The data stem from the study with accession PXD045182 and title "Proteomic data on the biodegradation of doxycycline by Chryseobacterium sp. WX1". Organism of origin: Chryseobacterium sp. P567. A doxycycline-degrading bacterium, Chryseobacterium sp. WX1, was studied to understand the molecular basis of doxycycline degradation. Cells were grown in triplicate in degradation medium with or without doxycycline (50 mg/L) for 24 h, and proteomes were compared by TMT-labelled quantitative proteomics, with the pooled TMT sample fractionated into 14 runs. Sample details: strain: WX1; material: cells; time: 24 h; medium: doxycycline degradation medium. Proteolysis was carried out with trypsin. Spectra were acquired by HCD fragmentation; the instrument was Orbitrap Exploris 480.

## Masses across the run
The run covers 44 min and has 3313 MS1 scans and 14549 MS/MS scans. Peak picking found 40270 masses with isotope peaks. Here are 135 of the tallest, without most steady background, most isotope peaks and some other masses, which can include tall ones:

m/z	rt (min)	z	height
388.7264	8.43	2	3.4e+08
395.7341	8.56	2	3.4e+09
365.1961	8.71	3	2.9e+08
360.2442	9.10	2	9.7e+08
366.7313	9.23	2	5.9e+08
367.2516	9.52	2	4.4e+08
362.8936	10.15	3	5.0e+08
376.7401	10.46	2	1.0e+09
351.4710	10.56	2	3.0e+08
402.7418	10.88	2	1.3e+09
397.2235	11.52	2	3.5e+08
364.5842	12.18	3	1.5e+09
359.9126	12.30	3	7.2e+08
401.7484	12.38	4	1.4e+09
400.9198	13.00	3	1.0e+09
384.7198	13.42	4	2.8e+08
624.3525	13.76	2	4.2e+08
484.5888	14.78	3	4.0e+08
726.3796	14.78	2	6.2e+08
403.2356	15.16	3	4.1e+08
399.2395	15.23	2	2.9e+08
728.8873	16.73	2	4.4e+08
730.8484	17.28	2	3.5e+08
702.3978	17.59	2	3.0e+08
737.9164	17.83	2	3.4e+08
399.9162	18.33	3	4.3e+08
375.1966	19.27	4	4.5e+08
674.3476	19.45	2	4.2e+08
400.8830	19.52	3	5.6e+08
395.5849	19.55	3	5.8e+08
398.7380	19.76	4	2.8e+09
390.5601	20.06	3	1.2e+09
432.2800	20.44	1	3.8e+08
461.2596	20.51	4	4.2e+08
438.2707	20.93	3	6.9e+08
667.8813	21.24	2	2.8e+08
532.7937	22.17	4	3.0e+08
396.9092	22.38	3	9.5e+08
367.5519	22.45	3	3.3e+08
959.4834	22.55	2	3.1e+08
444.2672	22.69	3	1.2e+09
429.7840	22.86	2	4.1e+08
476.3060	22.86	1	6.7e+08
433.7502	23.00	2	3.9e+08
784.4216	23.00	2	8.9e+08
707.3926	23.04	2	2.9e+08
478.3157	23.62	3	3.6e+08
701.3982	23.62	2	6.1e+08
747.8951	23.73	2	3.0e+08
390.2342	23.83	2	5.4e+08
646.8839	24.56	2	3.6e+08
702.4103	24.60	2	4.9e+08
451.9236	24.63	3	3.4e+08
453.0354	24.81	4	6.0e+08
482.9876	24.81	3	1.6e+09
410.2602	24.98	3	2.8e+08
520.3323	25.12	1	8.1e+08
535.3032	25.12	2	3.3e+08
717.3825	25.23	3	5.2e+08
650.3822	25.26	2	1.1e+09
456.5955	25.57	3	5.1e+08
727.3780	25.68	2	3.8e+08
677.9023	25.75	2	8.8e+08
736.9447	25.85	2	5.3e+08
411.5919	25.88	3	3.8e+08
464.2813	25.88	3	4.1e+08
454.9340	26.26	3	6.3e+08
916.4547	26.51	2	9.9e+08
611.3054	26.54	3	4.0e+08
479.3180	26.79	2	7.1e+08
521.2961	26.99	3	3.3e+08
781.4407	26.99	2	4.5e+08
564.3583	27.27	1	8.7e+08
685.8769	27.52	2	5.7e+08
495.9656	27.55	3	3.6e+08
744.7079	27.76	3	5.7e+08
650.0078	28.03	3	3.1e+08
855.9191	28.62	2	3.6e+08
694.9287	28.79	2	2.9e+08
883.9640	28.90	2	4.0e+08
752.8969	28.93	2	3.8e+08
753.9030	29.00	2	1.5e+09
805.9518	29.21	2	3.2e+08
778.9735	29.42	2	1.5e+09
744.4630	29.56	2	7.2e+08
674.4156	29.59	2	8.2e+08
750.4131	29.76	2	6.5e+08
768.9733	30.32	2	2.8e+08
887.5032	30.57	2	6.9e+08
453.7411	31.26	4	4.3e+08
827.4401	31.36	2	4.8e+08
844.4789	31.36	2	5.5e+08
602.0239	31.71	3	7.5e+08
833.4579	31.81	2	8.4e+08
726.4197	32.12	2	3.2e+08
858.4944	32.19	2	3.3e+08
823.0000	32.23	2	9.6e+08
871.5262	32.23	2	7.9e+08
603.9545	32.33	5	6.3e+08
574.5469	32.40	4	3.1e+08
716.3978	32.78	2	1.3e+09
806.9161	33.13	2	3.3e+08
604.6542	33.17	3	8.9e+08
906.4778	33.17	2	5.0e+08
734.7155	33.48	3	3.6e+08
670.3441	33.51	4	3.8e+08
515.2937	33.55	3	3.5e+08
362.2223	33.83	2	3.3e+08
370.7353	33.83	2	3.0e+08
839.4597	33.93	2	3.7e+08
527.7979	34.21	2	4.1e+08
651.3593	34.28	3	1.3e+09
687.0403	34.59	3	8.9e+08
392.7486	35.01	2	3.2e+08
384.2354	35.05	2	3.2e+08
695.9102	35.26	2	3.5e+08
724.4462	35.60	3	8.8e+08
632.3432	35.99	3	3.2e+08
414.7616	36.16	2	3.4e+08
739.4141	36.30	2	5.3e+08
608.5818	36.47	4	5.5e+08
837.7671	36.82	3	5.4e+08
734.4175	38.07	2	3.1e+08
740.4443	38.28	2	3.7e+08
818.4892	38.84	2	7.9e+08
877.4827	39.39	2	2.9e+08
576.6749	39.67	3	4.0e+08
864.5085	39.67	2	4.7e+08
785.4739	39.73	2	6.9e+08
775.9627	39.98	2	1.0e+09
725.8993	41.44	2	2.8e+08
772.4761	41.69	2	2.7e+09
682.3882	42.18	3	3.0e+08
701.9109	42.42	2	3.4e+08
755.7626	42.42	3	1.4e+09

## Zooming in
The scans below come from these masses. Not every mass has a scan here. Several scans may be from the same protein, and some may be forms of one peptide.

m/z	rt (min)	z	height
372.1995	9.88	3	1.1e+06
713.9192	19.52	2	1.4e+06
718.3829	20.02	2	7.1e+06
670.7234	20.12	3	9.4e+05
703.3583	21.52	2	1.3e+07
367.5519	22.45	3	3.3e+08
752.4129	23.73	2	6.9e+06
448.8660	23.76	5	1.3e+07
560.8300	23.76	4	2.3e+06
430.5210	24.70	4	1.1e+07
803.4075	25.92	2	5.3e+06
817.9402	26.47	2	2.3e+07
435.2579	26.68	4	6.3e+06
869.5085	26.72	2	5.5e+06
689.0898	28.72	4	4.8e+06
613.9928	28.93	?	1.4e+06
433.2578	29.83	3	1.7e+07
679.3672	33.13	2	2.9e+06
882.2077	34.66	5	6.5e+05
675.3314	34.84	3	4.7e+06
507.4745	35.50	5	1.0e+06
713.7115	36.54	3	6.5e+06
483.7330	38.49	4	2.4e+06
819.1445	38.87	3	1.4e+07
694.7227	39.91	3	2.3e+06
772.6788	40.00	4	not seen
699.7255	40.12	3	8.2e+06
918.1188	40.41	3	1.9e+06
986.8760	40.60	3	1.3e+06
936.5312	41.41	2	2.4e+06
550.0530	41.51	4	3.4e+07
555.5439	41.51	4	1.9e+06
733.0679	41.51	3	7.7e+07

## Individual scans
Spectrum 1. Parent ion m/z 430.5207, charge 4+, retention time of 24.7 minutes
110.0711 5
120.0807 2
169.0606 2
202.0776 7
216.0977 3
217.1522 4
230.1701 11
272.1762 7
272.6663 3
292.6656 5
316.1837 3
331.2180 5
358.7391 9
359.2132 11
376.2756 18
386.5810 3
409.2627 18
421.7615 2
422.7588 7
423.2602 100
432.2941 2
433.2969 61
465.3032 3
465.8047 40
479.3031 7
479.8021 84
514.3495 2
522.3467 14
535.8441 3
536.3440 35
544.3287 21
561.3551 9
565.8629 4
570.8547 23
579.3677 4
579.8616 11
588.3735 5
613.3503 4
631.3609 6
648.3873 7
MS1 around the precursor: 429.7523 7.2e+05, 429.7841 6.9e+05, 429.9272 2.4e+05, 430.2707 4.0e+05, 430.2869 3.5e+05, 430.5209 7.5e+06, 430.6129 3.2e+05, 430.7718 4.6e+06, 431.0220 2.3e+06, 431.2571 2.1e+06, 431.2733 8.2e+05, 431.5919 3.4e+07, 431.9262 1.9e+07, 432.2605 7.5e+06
Top candidate: [+229.1629]-K[+229.1629]EELLSQGK[+229.1629] - very strong
From: Alcaligin biosynthesis protein (EU348_10540, A0A411DMM4, Chryseobacterium indologenes)
Interpreted peaks:
376.2756 y_1
433.2969 y_2
217.1522 y_2^2+
561.3551 y_3
648.3873 y_4
358.7391 b_2^2+
423.2602 b_3^2+
479.8021 b_4^2+
536.3440 b_5^2+
579.8616 b_6^2+
544.3287 y_3-17
272.6663 y_3-17^2+
631.3609 y_4-17
316.1837 y_4-17^2+
570.8547 b_6-18^2+
216.0977 int(SQ)
230.1701 intact tag

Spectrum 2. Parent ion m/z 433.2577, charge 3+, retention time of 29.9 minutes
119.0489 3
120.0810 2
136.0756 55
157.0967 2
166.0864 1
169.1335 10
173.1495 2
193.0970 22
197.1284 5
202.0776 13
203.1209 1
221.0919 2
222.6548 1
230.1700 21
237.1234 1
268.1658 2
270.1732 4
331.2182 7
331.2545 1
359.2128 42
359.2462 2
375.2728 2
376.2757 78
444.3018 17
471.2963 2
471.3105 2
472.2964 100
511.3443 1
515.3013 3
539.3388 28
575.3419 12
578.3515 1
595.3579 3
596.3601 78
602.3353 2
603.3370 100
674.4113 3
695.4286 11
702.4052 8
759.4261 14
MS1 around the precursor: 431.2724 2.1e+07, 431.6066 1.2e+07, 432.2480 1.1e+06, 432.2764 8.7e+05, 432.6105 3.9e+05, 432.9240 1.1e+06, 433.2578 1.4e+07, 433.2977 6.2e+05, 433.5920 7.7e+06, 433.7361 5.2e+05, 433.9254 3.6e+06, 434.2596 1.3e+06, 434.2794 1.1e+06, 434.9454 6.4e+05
Top candidate: [+229.1629]-EIMVGYK[+229.1629] - very strong
From: Cell shape-determining protein MreB (mreB, A0A1Z3W6U4, Chryseobacterium indologenes)
Interpreted peaks:
376.2757 y_1
539.3388 y_2
270.1732 y_2^2+
596.3601 y_3
695.4286 y_4
359.2128 b_1
472.2964 b_2
603.3370 b_3
702.4052 b_4
759.4261 b_5
359.2462 y_1-17
578.3515 y_3-18
331.2182 a_1
444.3018 a_2
575.3419 a_3
674.4113 a_4
157.0967 int(VG)
193.0970 int(GY-28)
221.0919 int(GY)
136.0756 immonium Y
230.1700 intact tag

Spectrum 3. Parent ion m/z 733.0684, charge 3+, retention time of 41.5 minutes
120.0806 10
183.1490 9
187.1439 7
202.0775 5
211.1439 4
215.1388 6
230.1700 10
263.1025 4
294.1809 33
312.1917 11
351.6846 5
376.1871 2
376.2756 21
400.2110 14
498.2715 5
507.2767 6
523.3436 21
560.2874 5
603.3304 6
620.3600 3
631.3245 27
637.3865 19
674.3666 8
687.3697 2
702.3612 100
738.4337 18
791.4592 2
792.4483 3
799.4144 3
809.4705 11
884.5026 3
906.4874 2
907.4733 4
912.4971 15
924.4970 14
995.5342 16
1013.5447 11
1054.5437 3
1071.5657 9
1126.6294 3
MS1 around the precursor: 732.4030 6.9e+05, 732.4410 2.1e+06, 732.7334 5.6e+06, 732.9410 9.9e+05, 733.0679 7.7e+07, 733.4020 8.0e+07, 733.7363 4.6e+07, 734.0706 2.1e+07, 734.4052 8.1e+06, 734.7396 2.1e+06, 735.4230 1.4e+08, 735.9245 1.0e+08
Top candidate: [+229.1629]-GESGAAPITLFDATNFK[+229.1629] - very strong
From: 3-oxoacyl-[acyl-carrier-protein] synthase 2 (fabF, A0A411DI30, Chryseobacterium indologenes)
Interpreted peaks:
376.2756 y_1
523.3436 y_2
637.3865 y_3
738.4337 y_4
809.4705 y_5
924.4970 y_6
1071.5657 y_7
560.2874 b_4
631.3245 b_5
702.3612 b_6
799.4144 b_7
912.4971 b_8
1013.5447 b_9
1126.6294 b_10
620.3600 y_3-17
791.4592 y_5-18
792.4483 y_5-17
906.4874 y_6-18
907.4733 y_6-17
1054.5437 y_7-17
995.5342 b_9-18
603.3304 a_5
674.3666 a_6
884.5026 a_8
183.1490 int(PI-28)
187.1439 int(IT-28)
211.1439 int(PI)
215.1388 int(IT)
263.1025 int(FD)
294.1809 int(PIT-18)
312.1917 int(PIT)
376.1871 int(LFD)
687.3697 int(PITLFD)
120.0806 immonium F
230.1700 intact tag

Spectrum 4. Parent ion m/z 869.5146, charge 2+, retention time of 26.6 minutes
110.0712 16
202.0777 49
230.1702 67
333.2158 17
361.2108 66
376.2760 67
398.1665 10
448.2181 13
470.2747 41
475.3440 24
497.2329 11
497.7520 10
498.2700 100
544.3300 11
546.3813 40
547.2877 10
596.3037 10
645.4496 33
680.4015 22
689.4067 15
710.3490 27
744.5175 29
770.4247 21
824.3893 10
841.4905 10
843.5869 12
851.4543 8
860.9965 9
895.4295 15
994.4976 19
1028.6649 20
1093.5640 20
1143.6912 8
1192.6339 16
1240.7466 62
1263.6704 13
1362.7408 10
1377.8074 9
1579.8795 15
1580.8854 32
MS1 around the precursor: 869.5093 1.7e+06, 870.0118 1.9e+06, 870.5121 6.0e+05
Top candidate: [+229.1629]-MHPDNAVVVAVK[+229.1629] - strong
From: Large ribosomal subunit protein bL25 (rplY, A0A1Z3W7D0, Chryseobacterium indologenes)
Interpreted peaks:
376.2760 y_1
475.3440 y_2
546.3813 y_3
645.4496 y_4
744.5175 y_5
843.5869 y_6
1028.6649 y_8
1143.6912 y_9
1240.7466 y_10
1377.8074 y_11
689.4067 y_11^2+
361.2108 b_1
498.2700 b_2
710.3490 b_4
824.3893 b_5
895.4295 b_6
448.2181 b_6^2+
994.4976 b_7
497.7520 b_7^2+
1093.5640 b_8
547.2877 b_8^2+
1192.6339 b_9
1263.6704 b_10
1362.7408 b_11
680.4015 y_11-18^2+
333.2158 a_1
470.2747 a_2
860.9965 p-17^2+
398.1665 int(PDNA)
497.2329 int(PDNAV)
596.3037 int(PDNAVV)
110.0712 immonium H
230.1702 intact tag

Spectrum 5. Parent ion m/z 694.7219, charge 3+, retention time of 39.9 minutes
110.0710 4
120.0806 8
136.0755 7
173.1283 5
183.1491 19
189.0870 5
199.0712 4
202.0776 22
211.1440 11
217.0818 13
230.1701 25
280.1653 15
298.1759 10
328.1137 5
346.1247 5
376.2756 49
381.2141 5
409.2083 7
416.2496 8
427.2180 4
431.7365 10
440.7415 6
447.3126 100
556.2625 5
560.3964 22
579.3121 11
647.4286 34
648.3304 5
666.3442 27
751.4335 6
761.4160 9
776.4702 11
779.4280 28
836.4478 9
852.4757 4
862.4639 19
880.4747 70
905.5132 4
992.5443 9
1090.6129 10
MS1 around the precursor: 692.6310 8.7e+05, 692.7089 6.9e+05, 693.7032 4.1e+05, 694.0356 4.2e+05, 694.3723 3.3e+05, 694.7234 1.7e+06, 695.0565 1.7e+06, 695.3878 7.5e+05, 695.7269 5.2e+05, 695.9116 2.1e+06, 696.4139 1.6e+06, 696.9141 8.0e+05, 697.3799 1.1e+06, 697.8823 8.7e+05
Top candidate: [+229.1629]-WYSITPLSEESIAK[+229.1629] - very strong
From: Glycosyl hydrolase (AOB46_02560, A0A0N0ZXG6, Chryseobacterium indologenes)
Interpreted peaks:
376.2756 y_1
447.3126 y_2
560.3964 y_3
647.4286 y_4
776.4702 y_5
905.5132 y_6
992.5443 y_7
416.2496 b_1
579.3121 b_2
666.3442 b_3
779.4280 b_4
880.4747 b_5
1090.6129 b_7
648.3304 b_3-18
761.4160 b_4-18
862.4639 b_5-18
751.4335 a_4
852.4757 a_5
183.1491 int(PL-28)
189.0870 int(SE-28)
199.0712 int(SE-18)
211.1440 int(PL)
217.0818 int(SE)
280.1653 int(PLS-18)
298.1759 int(PLS)
328.1137 int(SEE-18)
346.1247 int(SEE)
427.2180 int(PLSE)
556.2625 int(PLSEE)
136.0755 immonium Y
230.1701 intact tag

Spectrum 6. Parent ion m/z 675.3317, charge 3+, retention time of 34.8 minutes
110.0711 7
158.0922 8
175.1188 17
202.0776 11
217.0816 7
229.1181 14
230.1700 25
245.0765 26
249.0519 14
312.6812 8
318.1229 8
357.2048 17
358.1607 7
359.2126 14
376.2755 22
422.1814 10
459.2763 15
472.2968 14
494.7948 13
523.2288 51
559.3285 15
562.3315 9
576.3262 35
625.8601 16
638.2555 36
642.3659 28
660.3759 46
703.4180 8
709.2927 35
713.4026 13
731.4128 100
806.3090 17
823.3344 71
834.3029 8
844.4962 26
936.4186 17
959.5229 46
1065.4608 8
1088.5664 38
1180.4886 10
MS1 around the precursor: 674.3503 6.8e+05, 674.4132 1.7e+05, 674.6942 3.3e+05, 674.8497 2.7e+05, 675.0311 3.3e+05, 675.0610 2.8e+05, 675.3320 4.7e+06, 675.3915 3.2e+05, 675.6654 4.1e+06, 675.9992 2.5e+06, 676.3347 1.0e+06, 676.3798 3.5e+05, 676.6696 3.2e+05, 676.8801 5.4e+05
Top candidate: [+229.1629]-EISTALDELNADTSC[+57.0215]R - very strong
From: Enoyl-CoA hydratase (EU348_13070, A0A411DNW8, Chryseobacterium indologenes)
Interpreted peaks:
175.1188 y_1
422.1814 y_3
523.2288 y_4
638.2555 y_5
709.2927 y_6
823.3344 y_7
936.4186 y_8
1065.4608 y_9
1180.4886 y_10
359.2126 b_1
472.2968 b_2
559.3285 b_3
660.3759 b_4
731.4128 b_5
844.4962 b_6
959.5229 b_7
1088.5664 b_8
158.0922 y_1-17
318.1229 y_2-17
806.3090 y_7-17
642.3659 b_4-18
713.4026 b_5-18
703.4180 a_5
217.0816 int(DT)
229.1181 int(LD)
245.0765 int(DE)
358.1607 int(LDE)
230.1700 intact tag

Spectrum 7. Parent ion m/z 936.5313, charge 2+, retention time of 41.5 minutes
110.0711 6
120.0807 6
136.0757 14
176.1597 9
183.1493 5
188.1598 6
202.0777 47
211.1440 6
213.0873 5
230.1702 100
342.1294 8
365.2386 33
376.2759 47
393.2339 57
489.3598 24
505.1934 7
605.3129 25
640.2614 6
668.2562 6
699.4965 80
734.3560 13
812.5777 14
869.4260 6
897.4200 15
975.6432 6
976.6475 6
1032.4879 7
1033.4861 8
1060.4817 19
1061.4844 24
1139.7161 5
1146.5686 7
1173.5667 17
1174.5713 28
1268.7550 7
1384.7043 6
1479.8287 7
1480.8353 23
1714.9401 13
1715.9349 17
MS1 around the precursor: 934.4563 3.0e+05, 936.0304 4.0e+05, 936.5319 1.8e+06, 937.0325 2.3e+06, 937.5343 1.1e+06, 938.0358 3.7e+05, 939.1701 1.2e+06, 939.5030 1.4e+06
Top candidate: [+229.1629]-YPDEYYLPIIK[+229.1629] - very strong
From: Oxidoreductase (AOB46_16735, A0A0N0ZT67, Chryseobacterium indologenes)
Interpreted peaks:
376.2759 y_1
489.3598 y_2
699.4965 y_4
812.5777 y_5
975.6432 y_6
1479.8287 y_10
393.2339 b_1
605.3129 b_3
734.3560 b_4
897.4200 b_5
1060.4817 b_6
1173.5667 b_7
365.2386 a_1
869.4260 a_5
1032.4879 a_6
183.1493 int(LP-28)
211.1440 int(LP)
213.0873 int(PD)
342.1294 int(PDE)
505.1934 int(PDEY)
668.2562 int(PDEYY)
136.0757 immonium Y
230.1702 intact tag
976.6475 y_6 13C
1033.4861 a_6 13C
1061.4844 b_6 13C

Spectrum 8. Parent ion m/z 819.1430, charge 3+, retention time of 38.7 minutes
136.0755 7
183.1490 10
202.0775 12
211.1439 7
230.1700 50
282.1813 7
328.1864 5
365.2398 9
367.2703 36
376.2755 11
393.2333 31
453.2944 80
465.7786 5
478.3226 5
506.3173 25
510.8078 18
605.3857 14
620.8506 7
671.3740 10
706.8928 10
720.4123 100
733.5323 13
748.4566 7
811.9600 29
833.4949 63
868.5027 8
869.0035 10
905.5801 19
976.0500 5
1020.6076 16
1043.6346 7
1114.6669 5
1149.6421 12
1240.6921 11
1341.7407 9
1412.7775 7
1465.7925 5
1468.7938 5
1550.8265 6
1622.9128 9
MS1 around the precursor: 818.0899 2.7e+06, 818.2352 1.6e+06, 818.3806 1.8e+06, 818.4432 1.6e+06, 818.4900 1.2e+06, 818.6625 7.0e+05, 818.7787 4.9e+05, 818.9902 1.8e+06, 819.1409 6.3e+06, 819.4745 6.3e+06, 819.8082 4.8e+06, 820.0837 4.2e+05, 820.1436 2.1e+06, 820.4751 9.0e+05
Top candidate: [+229.1629]-YIVDIPIATGYN[+0.9840]GDK[+229.1629]K[+229.1629] - very strong
From: T9SS type A sorting domain-containing protein (EU348_14810, A0A411DPX4, Chryseobacterium indologenes)
Interpreted peaks:
376.2755 y_1
733.5323 y_2
367.2703 y_2^2+
905.5801 y_4
453.2944 y_4^2+
1020.6076 y_5
510.8078 y_5^2+
1240.6921 y_7
620.8506 y_7^2+
1341.7407 y_8
671.3740 y_8^2+
1412.7775 y_9
706.8928 y_9^2+
1622.9128 y_11
811.9600 y_11^2+
868.5027 y_12^2+
393.2333 b_1
506.3173 b_2
605.3857 b_3
720.4123 b_4
833.4949 b_5
1043.6346 b_7
1114.6669 b_8
1550.8265 b_12
365.2398 a_1
478.3226 a_2
183.1490 int(IP-28)
211.1439 int(IP)
282.1813 int(PIA)
328.1864 int(IVD)
136.0755 immonium Y
230.1700 intact tag
869.0035 y_12^2+ 13C

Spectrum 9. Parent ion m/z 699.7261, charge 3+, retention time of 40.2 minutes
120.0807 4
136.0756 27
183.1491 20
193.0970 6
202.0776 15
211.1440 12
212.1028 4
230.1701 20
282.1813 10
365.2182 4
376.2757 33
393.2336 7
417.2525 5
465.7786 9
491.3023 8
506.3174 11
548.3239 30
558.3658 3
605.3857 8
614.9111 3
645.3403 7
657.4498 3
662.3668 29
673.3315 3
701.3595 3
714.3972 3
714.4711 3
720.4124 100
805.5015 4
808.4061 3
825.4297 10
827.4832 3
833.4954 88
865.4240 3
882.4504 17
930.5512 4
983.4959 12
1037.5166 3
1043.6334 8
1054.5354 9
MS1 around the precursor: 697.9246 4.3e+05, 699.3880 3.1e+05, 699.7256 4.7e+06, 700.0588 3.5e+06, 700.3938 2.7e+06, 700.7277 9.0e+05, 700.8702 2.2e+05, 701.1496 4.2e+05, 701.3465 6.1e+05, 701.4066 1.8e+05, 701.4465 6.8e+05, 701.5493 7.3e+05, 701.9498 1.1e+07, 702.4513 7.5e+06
Relative to scan 8, this peptide measures about 358.25 Da lighter. Recurring here: scan 8's b_1, b_2, b_3, b_4, b_5, b_7 and y_1. Shifted by that mass: that scan's y_5 to 662.3668 (y_4 here), y_7 to 882.4504 (y_6 here), y_8 to 983.4959 (y_7 here), y_9 to 1054.5354 (y_8 here).
Top candidate: [+229.1629]-YIVDIPIATGYNGDK[+229.1629] - very strong
From: T9SS type A sorting domain-containing protein (EU348_14810, A0A411DPX4, Chryseobacterium indologenes)
Interpreted peaks:
376.2757 y_1
491.3023 y_2
548.3239 y_3
662.3668 y_4
825.4297 y_5
882.4504 y_6
983.4959 y_7
1054.5354 y_8
393.2336 b_1
506.3174 b_2
605.3857 b_3
720.4124 b_4
833.4954 b_5
930.5512 b_6
1043.6334 b_7
645.3403 y_4-17
808.4061 y_5-17
865.4240 y_6-17
1037.5166 y_8-17
805.5015 a_5
183.1491 int(IP-28)
211.1440 int(IP)
282.1813 int(PIA)
136.0756 immonium Y
230.1701 intact tag
Likely interfering peptide: [+229.1629]-EINQLISDQIGPIAK[+229.1629] (3+), giving y_4 657.4498, b_4 714.3972, y_5 714.4711, b_5 827.4832

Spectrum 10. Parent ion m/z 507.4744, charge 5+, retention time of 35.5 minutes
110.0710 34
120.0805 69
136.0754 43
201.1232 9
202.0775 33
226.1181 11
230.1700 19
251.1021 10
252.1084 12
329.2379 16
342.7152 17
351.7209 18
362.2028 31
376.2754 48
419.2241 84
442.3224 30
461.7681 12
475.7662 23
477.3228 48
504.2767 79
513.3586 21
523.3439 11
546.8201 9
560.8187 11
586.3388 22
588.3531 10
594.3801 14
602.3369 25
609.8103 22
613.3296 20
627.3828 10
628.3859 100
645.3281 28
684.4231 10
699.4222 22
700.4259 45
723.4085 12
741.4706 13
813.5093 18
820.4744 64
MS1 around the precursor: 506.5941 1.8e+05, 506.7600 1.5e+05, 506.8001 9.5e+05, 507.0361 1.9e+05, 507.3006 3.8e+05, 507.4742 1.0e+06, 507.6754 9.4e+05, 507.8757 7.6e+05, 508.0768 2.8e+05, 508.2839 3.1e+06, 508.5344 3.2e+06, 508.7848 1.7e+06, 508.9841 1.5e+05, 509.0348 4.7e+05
Top candidate: [+229.1629]-AN[+0.9840]GLHNIGITAFDYNPQTK[+229.1629] - strong
From: T9SS type A sorting domain-containing protein (EU348_14810, A0A411DPX4, Chryseobacterium indologenes)
Interpreted peaks:
376.2754 y_1
477.3228 y_2
351.7209 y_4^2+
586.3388 b_4
362.2028 b_5^2+
419.2241 b_6^2+
475.7662 b_7^2+
504.2767 b_8^2+
560.8187 b_9^2+
588.3531 y_3-17
684.4231 y_4-18
342.7152 y_4-18^2+
602.3369 b_10-18^2+
226.1181 int(PQ)
252.1084 int(HN)
110.0710 immonium H
120.0805 immonium F
136.0754 immonium Y
230.1700 intact tag

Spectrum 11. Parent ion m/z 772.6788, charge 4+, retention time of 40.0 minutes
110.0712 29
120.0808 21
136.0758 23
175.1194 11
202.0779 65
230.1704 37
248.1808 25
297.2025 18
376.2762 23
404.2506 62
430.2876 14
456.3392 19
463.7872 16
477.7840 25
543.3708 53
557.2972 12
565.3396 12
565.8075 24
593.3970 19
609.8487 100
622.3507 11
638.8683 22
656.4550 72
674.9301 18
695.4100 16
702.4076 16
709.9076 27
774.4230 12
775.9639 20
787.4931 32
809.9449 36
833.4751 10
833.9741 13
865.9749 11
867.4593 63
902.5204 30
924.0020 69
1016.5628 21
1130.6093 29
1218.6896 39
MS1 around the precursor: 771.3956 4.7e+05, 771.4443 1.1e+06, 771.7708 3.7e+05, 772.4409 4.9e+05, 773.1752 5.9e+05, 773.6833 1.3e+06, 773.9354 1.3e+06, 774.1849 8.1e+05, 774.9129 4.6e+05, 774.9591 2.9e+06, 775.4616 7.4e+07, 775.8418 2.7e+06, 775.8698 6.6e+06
Top candidate: [+229.1629]-ILHVDFYQLSDDK[+229.1629]PVIM[+15.9949]EVPVR - weak
From: Large ribosomal subunit protein bL25 (rplY, A0A1Z3W7D0, Chryseobacterium indologenes), if the peptide is right
Interpreted peaks:
175.1194 y_1
456.3392 b_2
593.3970 b_3
297.2025 b_3^2+
404.2506 b_5^2+
477.7840 b_6^2+
110.0712 immonium H
120.0808 immonium F
136.0758 immonium Y
230.1704 intact tag

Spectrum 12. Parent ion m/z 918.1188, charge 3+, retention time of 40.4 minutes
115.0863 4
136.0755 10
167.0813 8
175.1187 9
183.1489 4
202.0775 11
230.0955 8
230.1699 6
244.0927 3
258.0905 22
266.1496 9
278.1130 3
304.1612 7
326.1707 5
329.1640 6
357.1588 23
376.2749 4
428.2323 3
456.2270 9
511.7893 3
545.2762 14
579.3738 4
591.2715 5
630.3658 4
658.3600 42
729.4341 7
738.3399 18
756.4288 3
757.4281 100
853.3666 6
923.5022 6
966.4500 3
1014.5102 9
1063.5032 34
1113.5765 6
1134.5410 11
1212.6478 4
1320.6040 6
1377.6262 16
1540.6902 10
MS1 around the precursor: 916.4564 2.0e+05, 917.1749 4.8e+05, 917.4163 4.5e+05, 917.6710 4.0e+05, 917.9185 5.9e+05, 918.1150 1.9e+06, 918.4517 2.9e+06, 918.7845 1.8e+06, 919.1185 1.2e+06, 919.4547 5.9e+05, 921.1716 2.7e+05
Top candidate: [+229.1629]-DAELVPC[+57.0215]VVYGGEAPLN[+0.9840]FSAEER - very strong
From: Large ribosomal subunit protein bL25 (rplY, A0A1Z3W7D0, Chryseobacterium indologenes)
Interpreted peaks:
175.1187 y_1
304.1612 y_2
591.2715 y_5
738.3399 y_6
853.3666 y_7
966.4500 y_8
1063.5032 y_9
1134.5410 y_10
1320.6040 y_12
1377.6262 y_13
1540.6902 y_14
545.2762 b_3
658.3600 b_4
757.4281 b_5
1014.5102 b_7
1113.5765 b_8
1212.6478 b_9
630.3658 a_4
729.4341 a_5
230.0955 int(PC[+57.0215]-28)
244.0927 int(GGE)
258.0905 int(PC[+57.0215])
278.1130 int(YGG)
326.1707 int(PLN[+0.9840])
357.1588 int(VPC[+57.0215])
456.2270 int(VPC[+57.0215]V)
136.0755 immonium Y
230.1699 intact tag

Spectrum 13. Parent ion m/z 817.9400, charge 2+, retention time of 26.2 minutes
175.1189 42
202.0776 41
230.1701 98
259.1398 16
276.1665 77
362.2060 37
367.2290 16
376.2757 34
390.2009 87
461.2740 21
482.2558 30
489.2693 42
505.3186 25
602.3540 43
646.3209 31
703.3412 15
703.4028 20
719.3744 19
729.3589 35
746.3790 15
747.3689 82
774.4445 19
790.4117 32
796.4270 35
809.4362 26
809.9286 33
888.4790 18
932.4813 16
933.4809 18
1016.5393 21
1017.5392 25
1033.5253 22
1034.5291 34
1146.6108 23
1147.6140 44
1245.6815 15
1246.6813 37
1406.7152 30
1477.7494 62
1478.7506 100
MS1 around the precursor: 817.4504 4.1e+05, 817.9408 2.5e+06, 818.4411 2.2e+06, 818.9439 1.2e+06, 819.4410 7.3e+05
Top candidate: [+229.1629]-C[+57.0215]VLTANQLTETR - very strong
From: 2Fe-2S iron-sulfur cluster binding domain-containing protein (EU348_14180, A0A411DPI6, Chryseobacterium indologenes)
Interpreted peaks:
175.1189 y_1
276.1665 y_2
932.4813 y_8
1033.5253 y_9
1146.6108 y_10
1245.6815 y_11
390.2009 b_1
489.2693 b_2
602.3540 b_3
703.4028 b_4
774.4445 b_5
888.4790 b_6
1016.5393 b_7
259.1398 y_2-17
362.2060 a_1
461.2740 a_2
230.1701 intact tag
933.4809 y_8 13C
1017.5392 b_7 13C

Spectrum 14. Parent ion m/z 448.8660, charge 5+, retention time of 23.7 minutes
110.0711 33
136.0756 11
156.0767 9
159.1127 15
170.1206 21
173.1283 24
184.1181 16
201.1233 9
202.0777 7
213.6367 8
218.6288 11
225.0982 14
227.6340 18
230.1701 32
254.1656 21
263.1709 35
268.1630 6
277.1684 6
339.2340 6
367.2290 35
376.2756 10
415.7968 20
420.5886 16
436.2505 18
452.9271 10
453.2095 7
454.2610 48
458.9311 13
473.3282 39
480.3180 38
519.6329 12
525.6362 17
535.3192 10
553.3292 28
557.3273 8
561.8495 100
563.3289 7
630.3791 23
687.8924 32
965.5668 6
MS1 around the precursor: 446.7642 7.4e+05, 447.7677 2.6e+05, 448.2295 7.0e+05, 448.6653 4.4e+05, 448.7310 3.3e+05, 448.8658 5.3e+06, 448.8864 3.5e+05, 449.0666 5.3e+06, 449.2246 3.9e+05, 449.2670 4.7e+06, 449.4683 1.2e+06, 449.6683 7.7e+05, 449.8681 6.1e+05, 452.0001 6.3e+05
Top candidate: [+229.1629]-HSVISLN[+0.9840]HYEK[+229.1629]PK[+229.1629] - very strong
From: 2Fe-2S iron-sulfur cluster binding domain-containing protein (EU348_14180, A0A411DPI6, Chryseobacterium indologenes)
Interpreted peaks:
376.2756 y_1
473.3282 y_2
415.7968 y_3^2+
480.3180 y_4^2+
561.8495 y_5^2+
630.3791 y_6^2+
420.5886 y_6^3+
687.8924 y_7^2+
458.9311 y_7^3+
525.6362 y_9^3+
563.3289 y_10^3+
367.2290 b_1
184.1181 b_1^2+
454.2610 b_2
227.6340 b_2^2+
553.3292 b_3
277.1684 b_3^2+
436.2505 b_2-18
218.6288 b_2-18^2+
535.3192 b_3-18
268.1630 b_3-18^2+
339.2340 a_1
173.1283 int(IS-28)
201.1233 int(IS)
453.2095 int(SLN[+0.9840]H)
110.0711 immonium H
136.0756 immonium Y
230.1701 intact tag

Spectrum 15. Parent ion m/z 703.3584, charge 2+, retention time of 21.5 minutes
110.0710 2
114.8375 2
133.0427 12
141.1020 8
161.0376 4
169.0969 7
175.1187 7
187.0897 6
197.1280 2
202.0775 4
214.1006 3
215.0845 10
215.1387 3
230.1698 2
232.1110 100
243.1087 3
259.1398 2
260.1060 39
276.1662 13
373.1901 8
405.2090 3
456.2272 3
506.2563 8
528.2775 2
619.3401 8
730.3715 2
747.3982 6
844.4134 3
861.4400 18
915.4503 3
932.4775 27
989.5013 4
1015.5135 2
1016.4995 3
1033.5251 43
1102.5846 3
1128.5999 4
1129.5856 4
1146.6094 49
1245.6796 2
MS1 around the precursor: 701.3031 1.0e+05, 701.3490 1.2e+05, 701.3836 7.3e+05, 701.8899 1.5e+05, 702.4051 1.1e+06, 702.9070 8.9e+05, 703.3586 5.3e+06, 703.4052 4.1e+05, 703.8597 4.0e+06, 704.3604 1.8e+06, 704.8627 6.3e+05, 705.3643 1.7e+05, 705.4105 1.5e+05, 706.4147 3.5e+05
Relative to scan 13, this peptide measures about 229.16 Da lighter. Recurring here: scan 13's y_1, y_2, y_8, y_9, y_10 and y_11. Moved by the same mass: that scan's b_2 to 260.1060, b_3 to 373.1901.
Top candidate: C[+57.0215]VLTANQLTETR - very strong
From: 2Fe-2S iron-sulfur cluster binding domain-containing protein (EU348_14180, A0A411DPI6, Chryseobacterium indologenes)
Interpreted peaks:
175.1187 y_1
276.1662 y_2
405.2090 y_3
506.2563 y_4
619.3401 y_5
747.3982 y_6
861.4400 y_7
932.4775 y_8
1033.5251 y_9
1146.6094 y_10
1245.6796 y_11
260.1060 b_2
373.1901 b_3
259.1398 y_2-17
730.3715 y_6-17
844.4134 y_7-17
915.4503 y_8-17
1015.5135 y_9-18
1016.4995 y_9-17
1128.5999 y_10-18
1129.5856 y_10-17
456.2272 b_4-18
133.0427 a_1
232.1110 a_2
197.1280 int(LT-18)
215.1387 int(LT)
243.1087 int(NQ)

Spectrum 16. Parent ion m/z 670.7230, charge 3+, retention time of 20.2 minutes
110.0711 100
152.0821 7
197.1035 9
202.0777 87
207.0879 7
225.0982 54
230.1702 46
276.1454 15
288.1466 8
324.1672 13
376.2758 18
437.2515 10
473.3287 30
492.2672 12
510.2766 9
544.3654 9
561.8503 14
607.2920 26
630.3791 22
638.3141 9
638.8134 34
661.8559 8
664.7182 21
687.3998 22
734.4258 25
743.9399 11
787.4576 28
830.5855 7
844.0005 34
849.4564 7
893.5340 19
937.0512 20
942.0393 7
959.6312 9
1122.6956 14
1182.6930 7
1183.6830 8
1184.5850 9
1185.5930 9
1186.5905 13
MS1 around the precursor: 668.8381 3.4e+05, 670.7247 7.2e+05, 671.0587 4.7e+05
Compared with scan 14, this peptide measures about 230.15 Da lighter. The peaks in common include scan 14's y_1, y_2, y_5^2+ and y_6^2+.
Top candidate: HSVISLNHYEK[+229.1629]PK[+229.1629] - very strong
From: 2Fe-2S iron-sulfur cluster binding domain-containing protein (EU348_14180, A0A411DPI6, Chryseobacterium indologenes)
Interpreted peaks:
376.2758 y_1
473.3287 y_2
830.5855 y_3
959.6312 y_4
1122.6956 y_5
561.8503 y_5^2+
630.3791 y_6^2+
687.3998 y_7^2+
743.9399 y_8^2+
787.4576 y_9^2+
844.0005 y_10^2+
893.5340 y_11^2+
937.0512 y_12^2+
225.0982 b_2
324.1672 b_3
437.2515 b_4
207.0879 b_2-18
197.1035 a_2
664.7182 p-18^3+
110.0711 immonium H
230.1702 intact tag

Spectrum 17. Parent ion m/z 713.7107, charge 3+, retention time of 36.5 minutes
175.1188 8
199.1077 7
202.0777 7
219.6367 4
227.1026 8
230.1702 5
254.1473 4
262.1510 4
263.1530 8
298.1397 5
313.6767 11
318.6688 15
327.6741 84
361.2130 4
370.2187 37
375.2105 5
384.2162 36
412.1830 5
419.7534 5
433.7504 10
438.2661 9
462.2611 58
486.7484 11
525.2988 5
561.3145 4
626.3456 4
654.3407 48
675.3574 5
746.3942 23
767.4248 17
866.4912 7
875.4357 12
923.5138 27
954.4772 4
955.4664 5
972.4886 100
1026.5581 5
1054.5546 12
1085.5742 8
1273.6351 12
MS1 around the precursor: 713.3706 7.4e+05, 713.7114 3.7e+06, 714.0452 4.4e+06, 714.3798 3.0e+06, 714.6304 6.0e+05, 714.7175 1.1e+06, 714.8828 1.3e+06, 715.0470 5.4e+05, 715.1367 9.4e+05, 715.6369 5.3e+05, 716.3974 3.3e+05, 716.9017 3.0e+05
Top candidate: [+229.1629]-AHSEIVGMLPEANWISR - very strong
From: 1,2-phenylacetyl-CoA epoxidase subunit A (EU348_20025, A0A411DSI6, Chryseobacterium indologenes)
Interpreted peaks:
175.1188 y_1
262.1510 y_2
561.3145 y_4
675.3574 y_5
746.3942 y_6
875.4357 y_7
972.4886 y_8
486.7484 y_8^2+
1085.5742 y_9
1273.6351 y_11
438.2661 b_2
219.6367 b_2^2+
525.2988 b_3
263.1530 b_3^2+
654.3407 b_4
327.6741 b_4^2+
767.4248 b_5
384.2162 b_5^2+
866.4912 b_6
433.7504 b_6^2+
923.5138 b_7
462.2611 b_7^2+
1054.5546 b_8
954.4772 y_8-18
955.4664 y_8-17
254.1473 b_3-18^2+
318.6688 b_4-18^2+
375.2105 b_5-18^2+
626.3456 a_4
1026.5581 a_8
199.1077 int(PE-28)
227.1026 int(PE)
298.1397 int(PEA)
412.1830 int(PEAN)
230.1702 intact tag

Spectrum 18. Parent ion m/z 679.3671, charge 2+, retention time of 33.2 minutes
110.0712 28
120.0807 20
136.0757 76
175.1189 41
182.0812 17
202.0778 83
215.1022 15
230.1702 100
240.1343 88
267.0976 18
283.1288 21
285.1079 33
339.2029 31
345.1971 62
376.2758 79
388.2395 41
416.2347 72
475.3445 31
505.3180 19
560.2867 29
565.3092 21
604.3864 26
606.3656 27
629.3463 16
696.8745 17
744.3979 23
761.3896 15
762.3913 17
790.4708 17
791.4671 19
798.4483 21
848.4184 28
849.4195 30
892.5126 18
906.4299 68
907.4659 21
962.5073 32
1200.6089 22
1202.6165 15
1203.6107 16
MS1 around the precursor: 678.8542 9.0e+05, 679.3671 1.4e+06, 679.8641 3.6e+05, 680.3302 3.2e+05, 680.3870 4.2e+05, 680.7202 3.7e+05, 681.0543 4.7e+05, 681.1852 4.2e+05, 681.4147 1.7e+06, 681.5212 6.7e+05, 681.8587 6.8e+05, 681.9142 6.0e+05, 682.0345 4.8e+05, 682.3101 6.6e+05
Top candidate: [+229.1629]-TNDIAYYLR - weak
From: Cell shape-determining protein MreB (mreB, A0A1Z3W6U4, Chryseobacterium indologenes), if the peptide is right
Interpreted peaks:
175.1189 y_1
798.4483 y_6
560.2867 b_3
744.3979 b_5
907.4659 b_6
136.0757 immonium Y
230.1702 intact tag

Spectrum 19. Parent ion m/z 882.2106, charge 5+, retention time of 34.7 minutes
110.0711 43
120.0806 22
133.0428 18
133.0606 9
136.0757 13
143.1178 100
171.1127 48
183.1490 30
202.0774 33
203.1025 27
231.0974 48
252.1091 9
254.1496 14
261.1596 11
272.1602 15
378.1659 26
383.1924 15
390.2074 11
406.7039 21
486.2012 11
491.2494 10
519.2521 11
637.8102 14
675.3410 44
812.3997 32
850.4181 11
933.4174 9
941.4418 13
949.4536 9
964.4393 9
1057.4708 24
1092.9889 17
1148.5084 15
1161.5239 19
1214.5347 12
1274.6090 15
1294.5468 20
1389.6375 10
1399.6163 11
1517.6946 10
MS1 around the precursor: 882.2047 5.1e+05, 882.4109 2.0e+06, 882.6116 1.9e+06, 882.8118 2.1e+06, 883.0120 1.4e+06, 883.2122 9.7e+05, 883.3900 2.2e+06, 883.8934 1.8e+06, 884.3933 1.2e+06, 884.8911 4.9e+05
Top candidate: AVTEFLLVNHPLDC[+57.0215]PIC[+57.0215]DQAGEC[+57.0215]HLQDLGYEHGVENTR - strong
From: 2Fe-2S iron-sulfur cluster binding domain-containing protein (EU348_14180, A0A411DPI6, Chryseobacterium indologenes)
Interpreted peaks:
390.2074 y_3
519.2521 y_4
675.3410 y_6
812.3997 y_7
406.7039 y_7^2+
941.4418 y_8
1161.5239 y_10
1274.6090 y_11
637.8102 y_11^2+
1389.6375 y_12
1517.6946 y_13
964.4393 y_16^2+
1057.4708 y_18^2+
1092.9889 y_19^2+
1214.5347 y_21^2+
1294.5468 y_22^2+
1399.6163 y_24^2+
933.4174 y_24^3+
171.1127 b_2
272.1602 b_3
1148.5084 y_20-17^2+
254.1496 b_3-18
383.1924 b_4-18
143.1178 a_2
203.1025 int(TE-28)
231.0974 int(TE)
252.1091 int(NH)
261.1596 int(FL)
378.1659 int(TEF)
486.2012 int(PLDC[+57.0215])
491.2494 int(TEFL)
110.0711 immonium H
120.0806 immonium F
133.0428 immonium C(cam)
136.0757 immonium Y

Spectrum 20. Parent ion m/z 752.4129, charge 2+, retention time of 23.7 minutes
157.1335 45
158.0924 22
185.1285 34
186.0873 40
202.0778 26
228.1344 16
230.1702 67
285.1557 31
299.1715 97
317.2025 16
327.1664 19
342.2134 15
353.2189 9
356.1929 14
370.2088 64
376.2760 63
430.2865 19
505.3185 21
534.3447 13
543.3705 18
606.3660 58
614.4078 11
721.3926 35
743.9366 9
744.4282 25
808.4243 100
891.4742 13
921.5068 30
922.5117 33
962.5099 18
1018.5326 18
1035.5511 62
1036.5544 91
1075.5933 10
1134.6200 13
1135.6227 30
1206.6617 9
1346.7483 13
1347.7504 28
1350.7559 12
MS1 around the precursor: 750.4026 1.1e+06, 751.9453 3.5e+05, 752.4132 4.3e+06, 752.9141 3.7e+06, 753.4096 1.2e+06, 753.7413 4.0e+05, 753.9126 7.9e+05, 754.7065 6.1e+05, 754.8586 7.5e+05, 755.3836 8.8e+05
Top candidate: AINAVNLSDTEK[+229.1629] - very strong
From: Enoyl-CoA hydratase (EU348_13070, A0A411DNW8, Chryseobacterium indologenes)
Interpreted peaks:
376.2760 y_1
505.3185 y_2
606.3660 y_3
721.3926 y_4
808.4243 y_5
921.5068 y_6
1035.5511 y_7
1134.6200 y_8
185.1285 b_2
299.1715 b_3
370.2088 b_4
1018.5326 y_7-17
157.1335 a_2
342.2134 a_4
158.0924 int(NA-28)
186.0873 int(NA)
228.1344 int(IN)
285.1557 int(NAV)
230.1702 intact tag
922.5117 y_6 13C

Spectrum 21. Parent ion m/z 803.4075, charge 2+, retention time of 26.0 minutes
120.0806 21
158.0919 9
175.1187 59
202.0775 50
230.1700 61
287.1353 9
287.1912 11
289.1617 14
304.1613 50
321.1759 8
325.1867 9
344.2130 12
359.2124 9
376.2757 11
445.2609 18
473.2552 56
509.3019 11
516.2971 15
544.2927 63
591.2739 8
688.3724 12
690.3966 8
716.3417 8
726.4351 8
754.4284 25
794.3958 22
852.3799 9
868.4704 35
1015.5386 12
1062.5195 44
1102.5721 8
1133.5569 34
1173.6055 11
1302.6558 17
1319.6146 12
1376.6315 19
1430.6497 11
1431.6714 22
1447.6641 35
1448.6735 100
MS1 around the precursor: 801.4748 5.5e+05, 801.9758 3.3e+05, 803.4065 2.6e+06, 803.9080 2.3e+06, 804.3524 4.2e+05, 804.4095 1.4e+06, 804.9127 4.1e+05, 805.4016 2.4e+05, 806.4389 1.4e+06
Compared with scan 12, this peptide measures about 1146.53 Da lighter. Recurring here: scan 12's y_1, y_2 and y_5.
Top candidate: [+229.1629]-GGEAPLNFSAEER - very strong
From: Large ribosomal subunit protein bL25 (rplY, A0A1Z3W7D0, Chryseobacterium indologenes)
Interpreted peaks:
175.1187 y_1
304.1613 y_2
591.2739 y_5
852.3799 y_7
1062.5195 y_9
1133.5569 y_10
1319.6146 y_12
287.1912 b_1
344.2130 b_2
473.2552 b_3
544.2927 b_4
754.4284 b_6
868.4704 b_7
1015.5386 b_8
1102.5721 b_9
1173.6055 b_10
1302.6558 b_11
158.0919 y_1-17
287.1353 y_2-17
445.2609 a_3
516.2971 a_4
726.4351 a_6
794.3958 p-18^2+
325.1867 int(PLN)
120.0806 immonium F
230.1700 intact tag

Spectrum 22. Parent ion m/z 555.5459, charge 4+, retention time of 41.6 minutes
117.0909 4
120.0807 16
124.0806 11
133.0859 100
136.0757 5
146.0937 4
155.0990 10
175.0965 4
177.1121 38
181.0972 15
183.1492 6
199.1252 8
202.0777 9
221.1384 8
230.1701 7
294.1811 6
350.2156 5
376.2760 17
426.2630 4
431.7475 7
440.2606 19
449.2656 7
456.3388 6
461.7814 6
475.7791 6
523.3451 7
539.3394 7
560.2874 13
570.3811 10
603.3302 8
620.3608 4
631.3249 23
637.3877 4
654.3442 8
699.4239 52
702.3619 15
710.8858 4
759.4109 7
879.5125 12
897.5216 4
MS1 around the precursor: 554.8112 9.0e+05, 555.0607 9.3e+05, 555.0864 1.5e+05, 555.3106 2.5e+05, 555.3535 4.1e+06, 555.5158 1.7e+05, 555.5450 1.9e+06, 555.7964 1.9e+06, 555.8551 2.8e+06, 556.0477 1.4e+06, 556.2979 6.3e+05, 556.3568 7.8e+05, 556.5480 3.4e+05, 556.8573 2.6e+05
Relative to scan 3, this peptide measures about 21.97 Da heavier. The peaks in common include that scan's b_4, b_5, b_6, y_1, y_2 and y_3.
Top candidate: [+229.1629]-GESGAAPITLFDATNFK[+229.1629] + a sodium ion in place of a proton (+21.982 Da) (site open) - strong
From: 3-oxoacyl-[acyl-carrier-protein] synthase 2 (fabF, A0A411DI30, Chryseobacterium indologenes)
Interpreted peaks:
376.2760 y_1
523.3451 y_2
637.3877 y_3
654.3442 y_9^2+
710.8858 y_10^2+
759.4109 y_11^2+
560.2874 b_4
631.3249 b_5
702.3619 b_6
620.3608 y_3-17
603.3302 a_5
120.0807 immonium F
230.1701 intact tag

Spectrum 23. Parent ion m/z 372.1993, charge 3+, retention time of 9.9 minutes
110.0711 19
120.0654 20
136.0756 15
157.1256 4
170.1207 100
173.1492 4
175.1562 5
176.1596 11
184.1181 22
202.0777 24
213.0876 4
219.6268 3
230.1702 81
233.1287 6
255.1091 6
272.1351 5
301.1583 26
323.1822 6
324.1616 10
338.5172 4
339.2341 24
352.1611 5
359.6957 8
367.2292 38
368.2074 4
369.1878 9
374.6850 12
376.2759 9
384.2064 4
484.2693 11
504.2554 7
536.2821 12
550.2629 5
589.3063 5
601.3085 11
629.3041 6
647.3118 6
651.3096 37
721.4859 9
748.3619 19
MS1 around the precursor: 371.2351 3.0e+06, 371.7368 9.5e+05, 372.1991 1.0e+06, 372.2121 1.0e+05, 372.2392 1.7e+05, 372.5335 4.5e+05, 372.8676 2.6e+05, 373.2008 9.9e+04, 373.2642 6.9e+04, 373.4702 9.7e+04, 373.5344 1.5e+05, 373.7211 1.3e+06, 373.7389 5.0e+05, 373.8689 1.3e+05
Top candidate: [+229.1629]-HPDRPYT - very strong
From: Acetyl-coenzyme A carboxylase carboxyl transferase subunit alpha (accA, A0A411DHZ3, Chryseobacterium indologenes)
Interpreted peaks:
120.0654 y_1
536.2821 y_4
651.3096 y_5
748.3619 y_6
374.6850 y_6^2+
367.2292 b_1
184.1181 b_1^2+
368.2074 b_4^2+
359.6957 b_4-17^2+
339.2341 a_1
369.1878 int(PDR)
629.3041 int(PDRPY)
110.0711 immonium H
136.0756 immonium Y
230.1702 intact tag

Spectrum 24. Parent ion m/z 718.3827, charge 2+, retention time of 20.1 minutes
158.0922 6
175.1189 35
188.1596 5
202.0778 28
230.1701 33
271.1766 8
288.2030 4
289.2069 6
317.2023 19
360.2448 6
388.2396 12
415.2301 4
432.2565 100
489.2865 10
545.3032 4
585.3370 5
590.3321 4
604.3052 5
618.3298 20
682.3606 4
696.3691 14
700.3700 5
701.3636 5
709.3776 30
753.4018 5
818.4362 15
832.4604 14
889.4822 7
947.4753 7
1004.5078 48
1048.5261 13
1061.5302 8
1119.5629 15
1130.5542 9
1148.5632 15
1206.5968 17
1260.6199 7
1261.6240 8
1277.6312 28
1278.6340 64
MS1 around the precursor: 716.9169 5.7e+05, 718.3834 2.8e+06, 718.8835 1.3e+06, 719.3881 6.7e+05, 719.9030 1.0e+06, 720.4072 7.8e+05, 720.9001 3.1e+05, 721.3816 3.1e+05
Top candidate: [+229.1629]-SATETLGDGSIR - very strong
From: 1,2-phenylacetyl-CoA epoxidase subunit A (EU348_20025, A0A411DSI6, Chryseobacterium indologenes)
Interpreted peaks:
175.1189 y_1
288.2030 y_2
432.2565 y_4
604.3052 y_6
818.4362 y_8
947.4753 y_9
1048.5261 y_10
1119.5629 y_11
317.2023 b_1
388.2396 b_2
489.2865 b_3
618.3298 b_4
832.4604 b_6
889.4822 b_7
1004.5078 b_8
1061.5302 b_9
1148.5632 b_10
158.0922 y_1-17
271.1766 y_2-17
415.2301 y_4-17
701.3636 b_5-18
1130.5542 b_10-18
289.2069 a_1
360.2448 a_2
590.3321 a_4
709.3776 p-18^2+
230.1701 intact tag

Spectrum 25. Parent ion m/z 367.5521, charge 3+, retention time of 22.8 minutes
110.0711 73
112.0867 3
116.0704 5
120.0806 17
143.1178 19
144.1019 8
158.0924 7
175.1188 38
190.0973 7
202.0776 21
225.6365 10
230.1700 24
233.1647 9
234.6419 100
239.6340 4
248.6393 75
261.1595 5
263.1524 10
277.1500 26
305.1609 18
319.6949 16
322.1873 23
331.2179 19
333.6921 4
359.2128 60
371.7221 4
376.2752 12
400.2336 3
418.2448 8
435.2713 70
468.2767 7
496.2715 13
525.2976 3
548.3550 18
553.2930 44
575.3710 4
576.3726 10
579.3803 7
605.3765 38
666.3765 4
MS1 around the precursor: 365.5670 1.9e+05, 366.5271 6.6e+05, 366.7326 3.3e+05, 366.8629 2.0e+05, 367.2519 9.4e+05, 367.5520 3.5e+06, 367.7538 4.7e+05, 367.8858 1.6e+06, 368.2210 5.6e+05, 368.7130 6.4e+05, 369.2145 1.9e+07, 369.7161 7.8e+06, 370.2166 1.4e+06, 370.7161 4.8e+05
Top candidate: [+229.1629]-EHGILFR - very strong
From: 2Fe-2S iron-sulfur cluster binding domain-containing protein (EU348_14180, A0A411DPI6, Chryseobacterium indologenes)
Interpreted peaks:
175.1188 y_1
322.1873 y_2
435.2713 y_3
548.3550 y_4
605.3765 y_5
371.7221 y_6^2+
359.2128 b_1
496.2715 b_2
248.6393 b_2^2+
553.2930 b_3
277.1500 b_3^2+
666.3765 b_4
333.6921 b_4^2+
158.0924 y_1-17
305.1609 y_2-17
418.2448 y_3-17
239.6340 b_2-18^2+
331.2179 a_1
468.2767 a_2
525.2976 a_3
233.1647 int(LF-28)
261.1595 int(LF)
110.0711 immonium H
112.0867 immonium R-17
120.0806 immonium F
230.1700 intact tag

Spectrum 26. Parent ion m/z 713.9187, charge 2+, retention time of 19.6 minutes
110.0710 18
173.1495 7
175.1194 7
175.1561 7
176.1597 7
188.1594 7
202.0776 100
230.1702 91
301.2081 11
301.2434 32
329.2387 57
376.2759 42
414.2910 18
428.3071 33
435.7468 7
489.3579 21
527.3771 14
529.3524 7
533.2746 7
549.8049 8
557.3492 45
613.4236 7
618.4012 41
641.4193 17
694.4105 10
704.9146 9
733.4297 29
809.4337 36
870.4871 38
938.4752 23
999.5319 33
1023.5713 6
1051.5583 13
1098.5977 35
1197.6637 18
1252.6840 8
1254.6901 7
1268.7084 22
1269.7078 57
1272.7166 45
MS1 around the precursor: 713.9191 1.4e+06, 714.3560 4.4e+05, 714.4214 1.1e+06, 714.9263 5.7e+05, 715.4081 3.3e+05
Top candidate: [+229.1629]-VVEHDELK[+229.1629] - very strong
From: Acetyl-coenzyme A carboxylase carboxyl transferase subunit beta (accD, A0AAD1DWL6, Chryseobacterium indologenes)
Interpreted peaks:
376.2759 y_1
489.3579 y_2
618.4012 y_3
733.4297 y_4
870.4871 y_5
435.7468 y_5^2+
999.5319 y_6
1098.5977 y_7
549.8049 y_7^2+
329.2387 b_1
428.3071 b_2
557.3492 b_3
694.4105 b_4
809.4337 b_5
938.4752 b_6
1051.5583 b_7
301.2434 a_1
529.3524 a_3
1023.5713 a_7
704.9146 p-18^2+
110.0710 immonium H
230.1702 intact tag

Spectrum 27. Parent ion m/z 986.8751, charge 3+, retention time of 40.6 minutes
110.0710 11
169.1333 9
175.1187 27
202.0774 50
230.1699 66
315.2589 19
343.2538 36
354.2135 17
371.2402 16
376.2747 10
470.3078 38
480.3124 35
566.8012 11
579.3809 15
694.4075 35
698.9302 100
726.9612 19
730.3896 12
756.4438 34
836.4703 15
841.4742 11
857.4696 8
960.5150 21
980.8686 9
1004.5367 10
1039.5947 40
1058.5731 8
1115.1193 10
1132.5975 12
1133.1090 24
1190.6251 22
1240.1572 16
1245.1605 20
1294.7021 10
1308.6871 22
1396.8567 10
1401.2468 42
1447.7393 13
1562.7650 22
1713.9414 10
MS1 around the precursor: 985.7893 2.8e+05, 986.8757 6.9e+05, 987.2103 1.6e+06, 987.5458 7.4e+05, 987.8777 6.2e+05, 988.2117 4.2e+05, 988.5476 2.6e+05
Top candidate: [+229.1629]-LHVDFYQLSDDK[+229.1629]PVIMEVPVR - very strong
From: Large ribosomal subunit protein bL25 (rplY, A0A1Z3W7D0, Chryseobacterium indologenes)
Interpreted peaks:
175.1187 y_1
371.2402 y_3
470.3078 y_4
730.3896 y_6
1039.5947 y_9
1396.8567 y_10
698.9302 y_10^2+
756.4438 y_11^2+
1713.9414 y_13
857.4696 y_13^2+
1133.1090 y_17^2+
1190.6251 y_18^2+
1240.1572 y_19^2+
1308.6871 y_20^2+
343.2538 b_1
480.3124 b_2
579.3809 b_3
694.4075 b_4
841.4742 b_5
1004.5367 b_6
1132.5975 b_7
566.8012 b_7^2+
1447.7393 b_10
1562.7650 b_11
960.5150 b_12^2+
1058.5731 b_14^2+
1115.1193 b_15^2+
1245.1605 b_17^2+
1294.7021 b_18^2+
354.2135 y_3-17
315.2589 a_1
980.8686 p-18^3+
110.0710 immonium H
230.1699 intact tag

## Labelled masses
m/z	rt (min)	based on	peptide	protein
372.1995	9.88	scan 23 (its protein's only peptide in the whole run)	[+229.1629]-HPDRPYT	accA (rests on one peptide)
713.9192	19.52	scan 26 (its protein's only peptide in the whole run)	[+229.1629]-VVEHDELK[+229.1629]	accD (rests on one peptide)
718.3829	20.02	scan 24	[+229.1629]-SATETLGDGSIR	1,2-phenylacetyl-CoA epoxidase subunit A (A0A411DSI6)
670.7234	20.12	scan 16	HSVISLNHYEK[+229.1629]PK[+229.1629]	2Fe-2S iron-sulfur cluster binding domain-containing protein (A0A411DPI6)
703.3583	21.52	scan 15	C[+57.0215]VLTANQLTETR	2Fe-2S iron-sulfur cluster binding domain-containing protein (A0A411DPI6)
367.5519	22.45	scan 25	[+229.1629]-EHGILFR	2Fe-2S iron-sulfur cluster binding domain-containing protein (A0A411DPI6)
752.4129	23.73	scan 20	AINAVNLSDTEK[+229.1629]	Enoyl-CoA hydratase (A0A411DNW8)
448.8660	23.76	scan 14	[+229.1629]-HSVISLN[+0.9840]HYEK[+229.1629]PK[+229.1629]	2Fe-2S iron-sulfur cluster binding domain-containing protein (A0A411DPI6)
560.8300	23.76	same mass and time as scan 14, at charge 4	[+229.1629]-HSVISLN[+0.9840]HYEK[+229.1629]PK[+229.1629]	2Fe-2S iron-sulfur cluster binding domain-containing protein (A0A411DPI6)
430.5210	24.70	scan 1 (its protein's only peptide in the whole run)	[+229.1629]-K[+229.1629]EELLSQGK[+229.1629]	Alcaligin biosynthesis protein (A0A411DMM4) (rests on one peptide)
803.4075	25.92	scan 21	[+229.1629]-GGEAPLNFSAEER	rplY
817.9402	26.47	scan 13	[+229.1629]-C[+57.0215]VLTANQLTETR	2Fe-2S iron-sulfur cluster binding domain-containing protein (A0A411DPI6)
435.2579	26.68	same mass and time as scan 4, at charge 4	[+229.1629]-MHPDNAVVVAVK[+229.1629]	rplY
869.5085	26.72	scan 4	[+229.1629]-MHPDNAVVVAVK[+229.1629]	rplY
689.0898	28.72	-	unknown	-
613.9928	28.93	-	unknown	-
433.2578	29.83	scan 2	[+229.1629]-EIMVGYK[+229.1629]	mreB
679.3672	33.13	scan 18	[+229.1629]-TNDIAYYLR (uncertain)	mreB, if the peptide is right
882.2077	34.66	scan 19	AVTEFLLVNHPLDC[+57.0215]PIC[+57.0215]DQAGEC[+57.0215]HLQDLGYEHGVENTR	2Fe-2S iron-sulfur cluster binding domain-containing protein (A0A411DPI6)
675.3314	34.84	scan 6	[+229.1629]-EISTALDELNADTSC[+57.0215]R	Enoyl-CoA hydratase (A0A411DNW8)
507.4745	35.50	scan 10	[+229.1629]-AN[+0.9840]GLHNIGITAFDYNPQTK[+229.1629]	T9SS type A sorting domain-containing protein (A0A411DPX4)
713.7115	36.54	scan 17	[+229.1629]-AHSEIVGMLPEANWISR	1,2-phenylacetyl-CoA epoxidase subunit A (A0A411DSI6)
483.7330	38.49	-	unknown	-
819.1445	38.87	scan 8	[+229.1629]-YIVDIPIATGYN[+0.9840]GDK[+229.1629]K[+229.1629]	T9SS type A sorting domain-containing protein (A0A411DPX4)
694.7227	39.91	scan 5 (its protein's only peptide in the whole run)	[+229.1629]-WYSITPLSEESIAK[+229.1629]	Glycosyl hydrolase (A0A0N0ZXG6) (rests on one peptide)
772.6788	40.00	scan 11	[+229.1629]-ILHVDFYQLSDDK[+229.1629]PVIM[+15.9949]EVPVR (uncertain)	rplY, if the peptide is right
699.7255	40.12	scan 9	[+229.1629]-YIVDIPIATGYNGDK[+229.1629]	T9SS type A sorting domain-containing protein (A0A411DPX4)
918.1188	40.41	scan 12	[+229.1629]-DAELVPC[+57.0215]VVYGGEAPLN[+0.9840]FSAEER	rplY
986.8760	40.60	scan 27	[+229.1629]-LHVDFYQLSDDK[+229.1629]PVIMEVPVR	rplY
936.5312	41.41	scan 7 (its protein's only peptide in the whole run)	[+229.1629]-YPDEYYLPIIK[+229.1629]	Oxidoreductase (A0A0N0ZT67) (rests on one peptide)
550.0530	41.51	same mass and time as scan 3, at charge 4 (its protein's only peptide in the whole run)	[+229.1629]-GESGAAPITLFDATNFK[+229.1629]	fabF (rests on one peptide)
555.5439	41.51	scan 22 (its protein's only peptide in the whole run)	[+229.1629]-GESGAAPITLFDATNFK[+229.1629], carrying a sodium ion in place of a proton (+21.982 Da) at an undetermined site	fabF (rests on one peptide)
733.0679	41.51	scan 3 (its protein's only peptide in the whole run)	[+229.1629]-GESGAAPITLFDATNFK[+229.1629]	fabF (rests on one peptide)

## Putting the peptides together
- Scans 4, 12, 21 and 27: 4 peptides of Large ribosomal subunit protein bL25 (rplY, A0A1Z3W7D0, Chryseobacterium indologenes). These scans cover residues 24-46, 86-106 and 166-177 of its 217 residues. Scan 11 may belong here too.
- Scans 6 and 20: 2 peptides of Enoyl-CoA hydratase (EU348_13070, A0A411DNW8, Chryseobacterium indologenes). These scans cover residues 35-50 and 211-222 of its 255 residues.
- Scans 8, 9 and 10: 3 peptides of T9SS type A sorting domain-containing protein (EU348_14810, A0A411DPX4, Chryseobacterium indologenes). These scans cover residues 71-89 and 110-125 of its 750 residues.
- Scans 13, 14, 15, 16, 19 and 25: 4 peptides of 2Fe-2S iron-sulfur cluster binding domain-containing protein (EU348_14180, A0A411DPI6, Chryseobacterium indologenes). These scans cover residues 103-140, 170-188 and 300-312 of its 332 residues.
- Scans 17 and 24: 2 peptides of 1,2-phenylacetyl-CoA epoxidase subunit A (EU348_20025, A0A411DSI6, Chryseobacterium indologenes). These scans cover residues 38-54 and 80-91 of its 312 residues.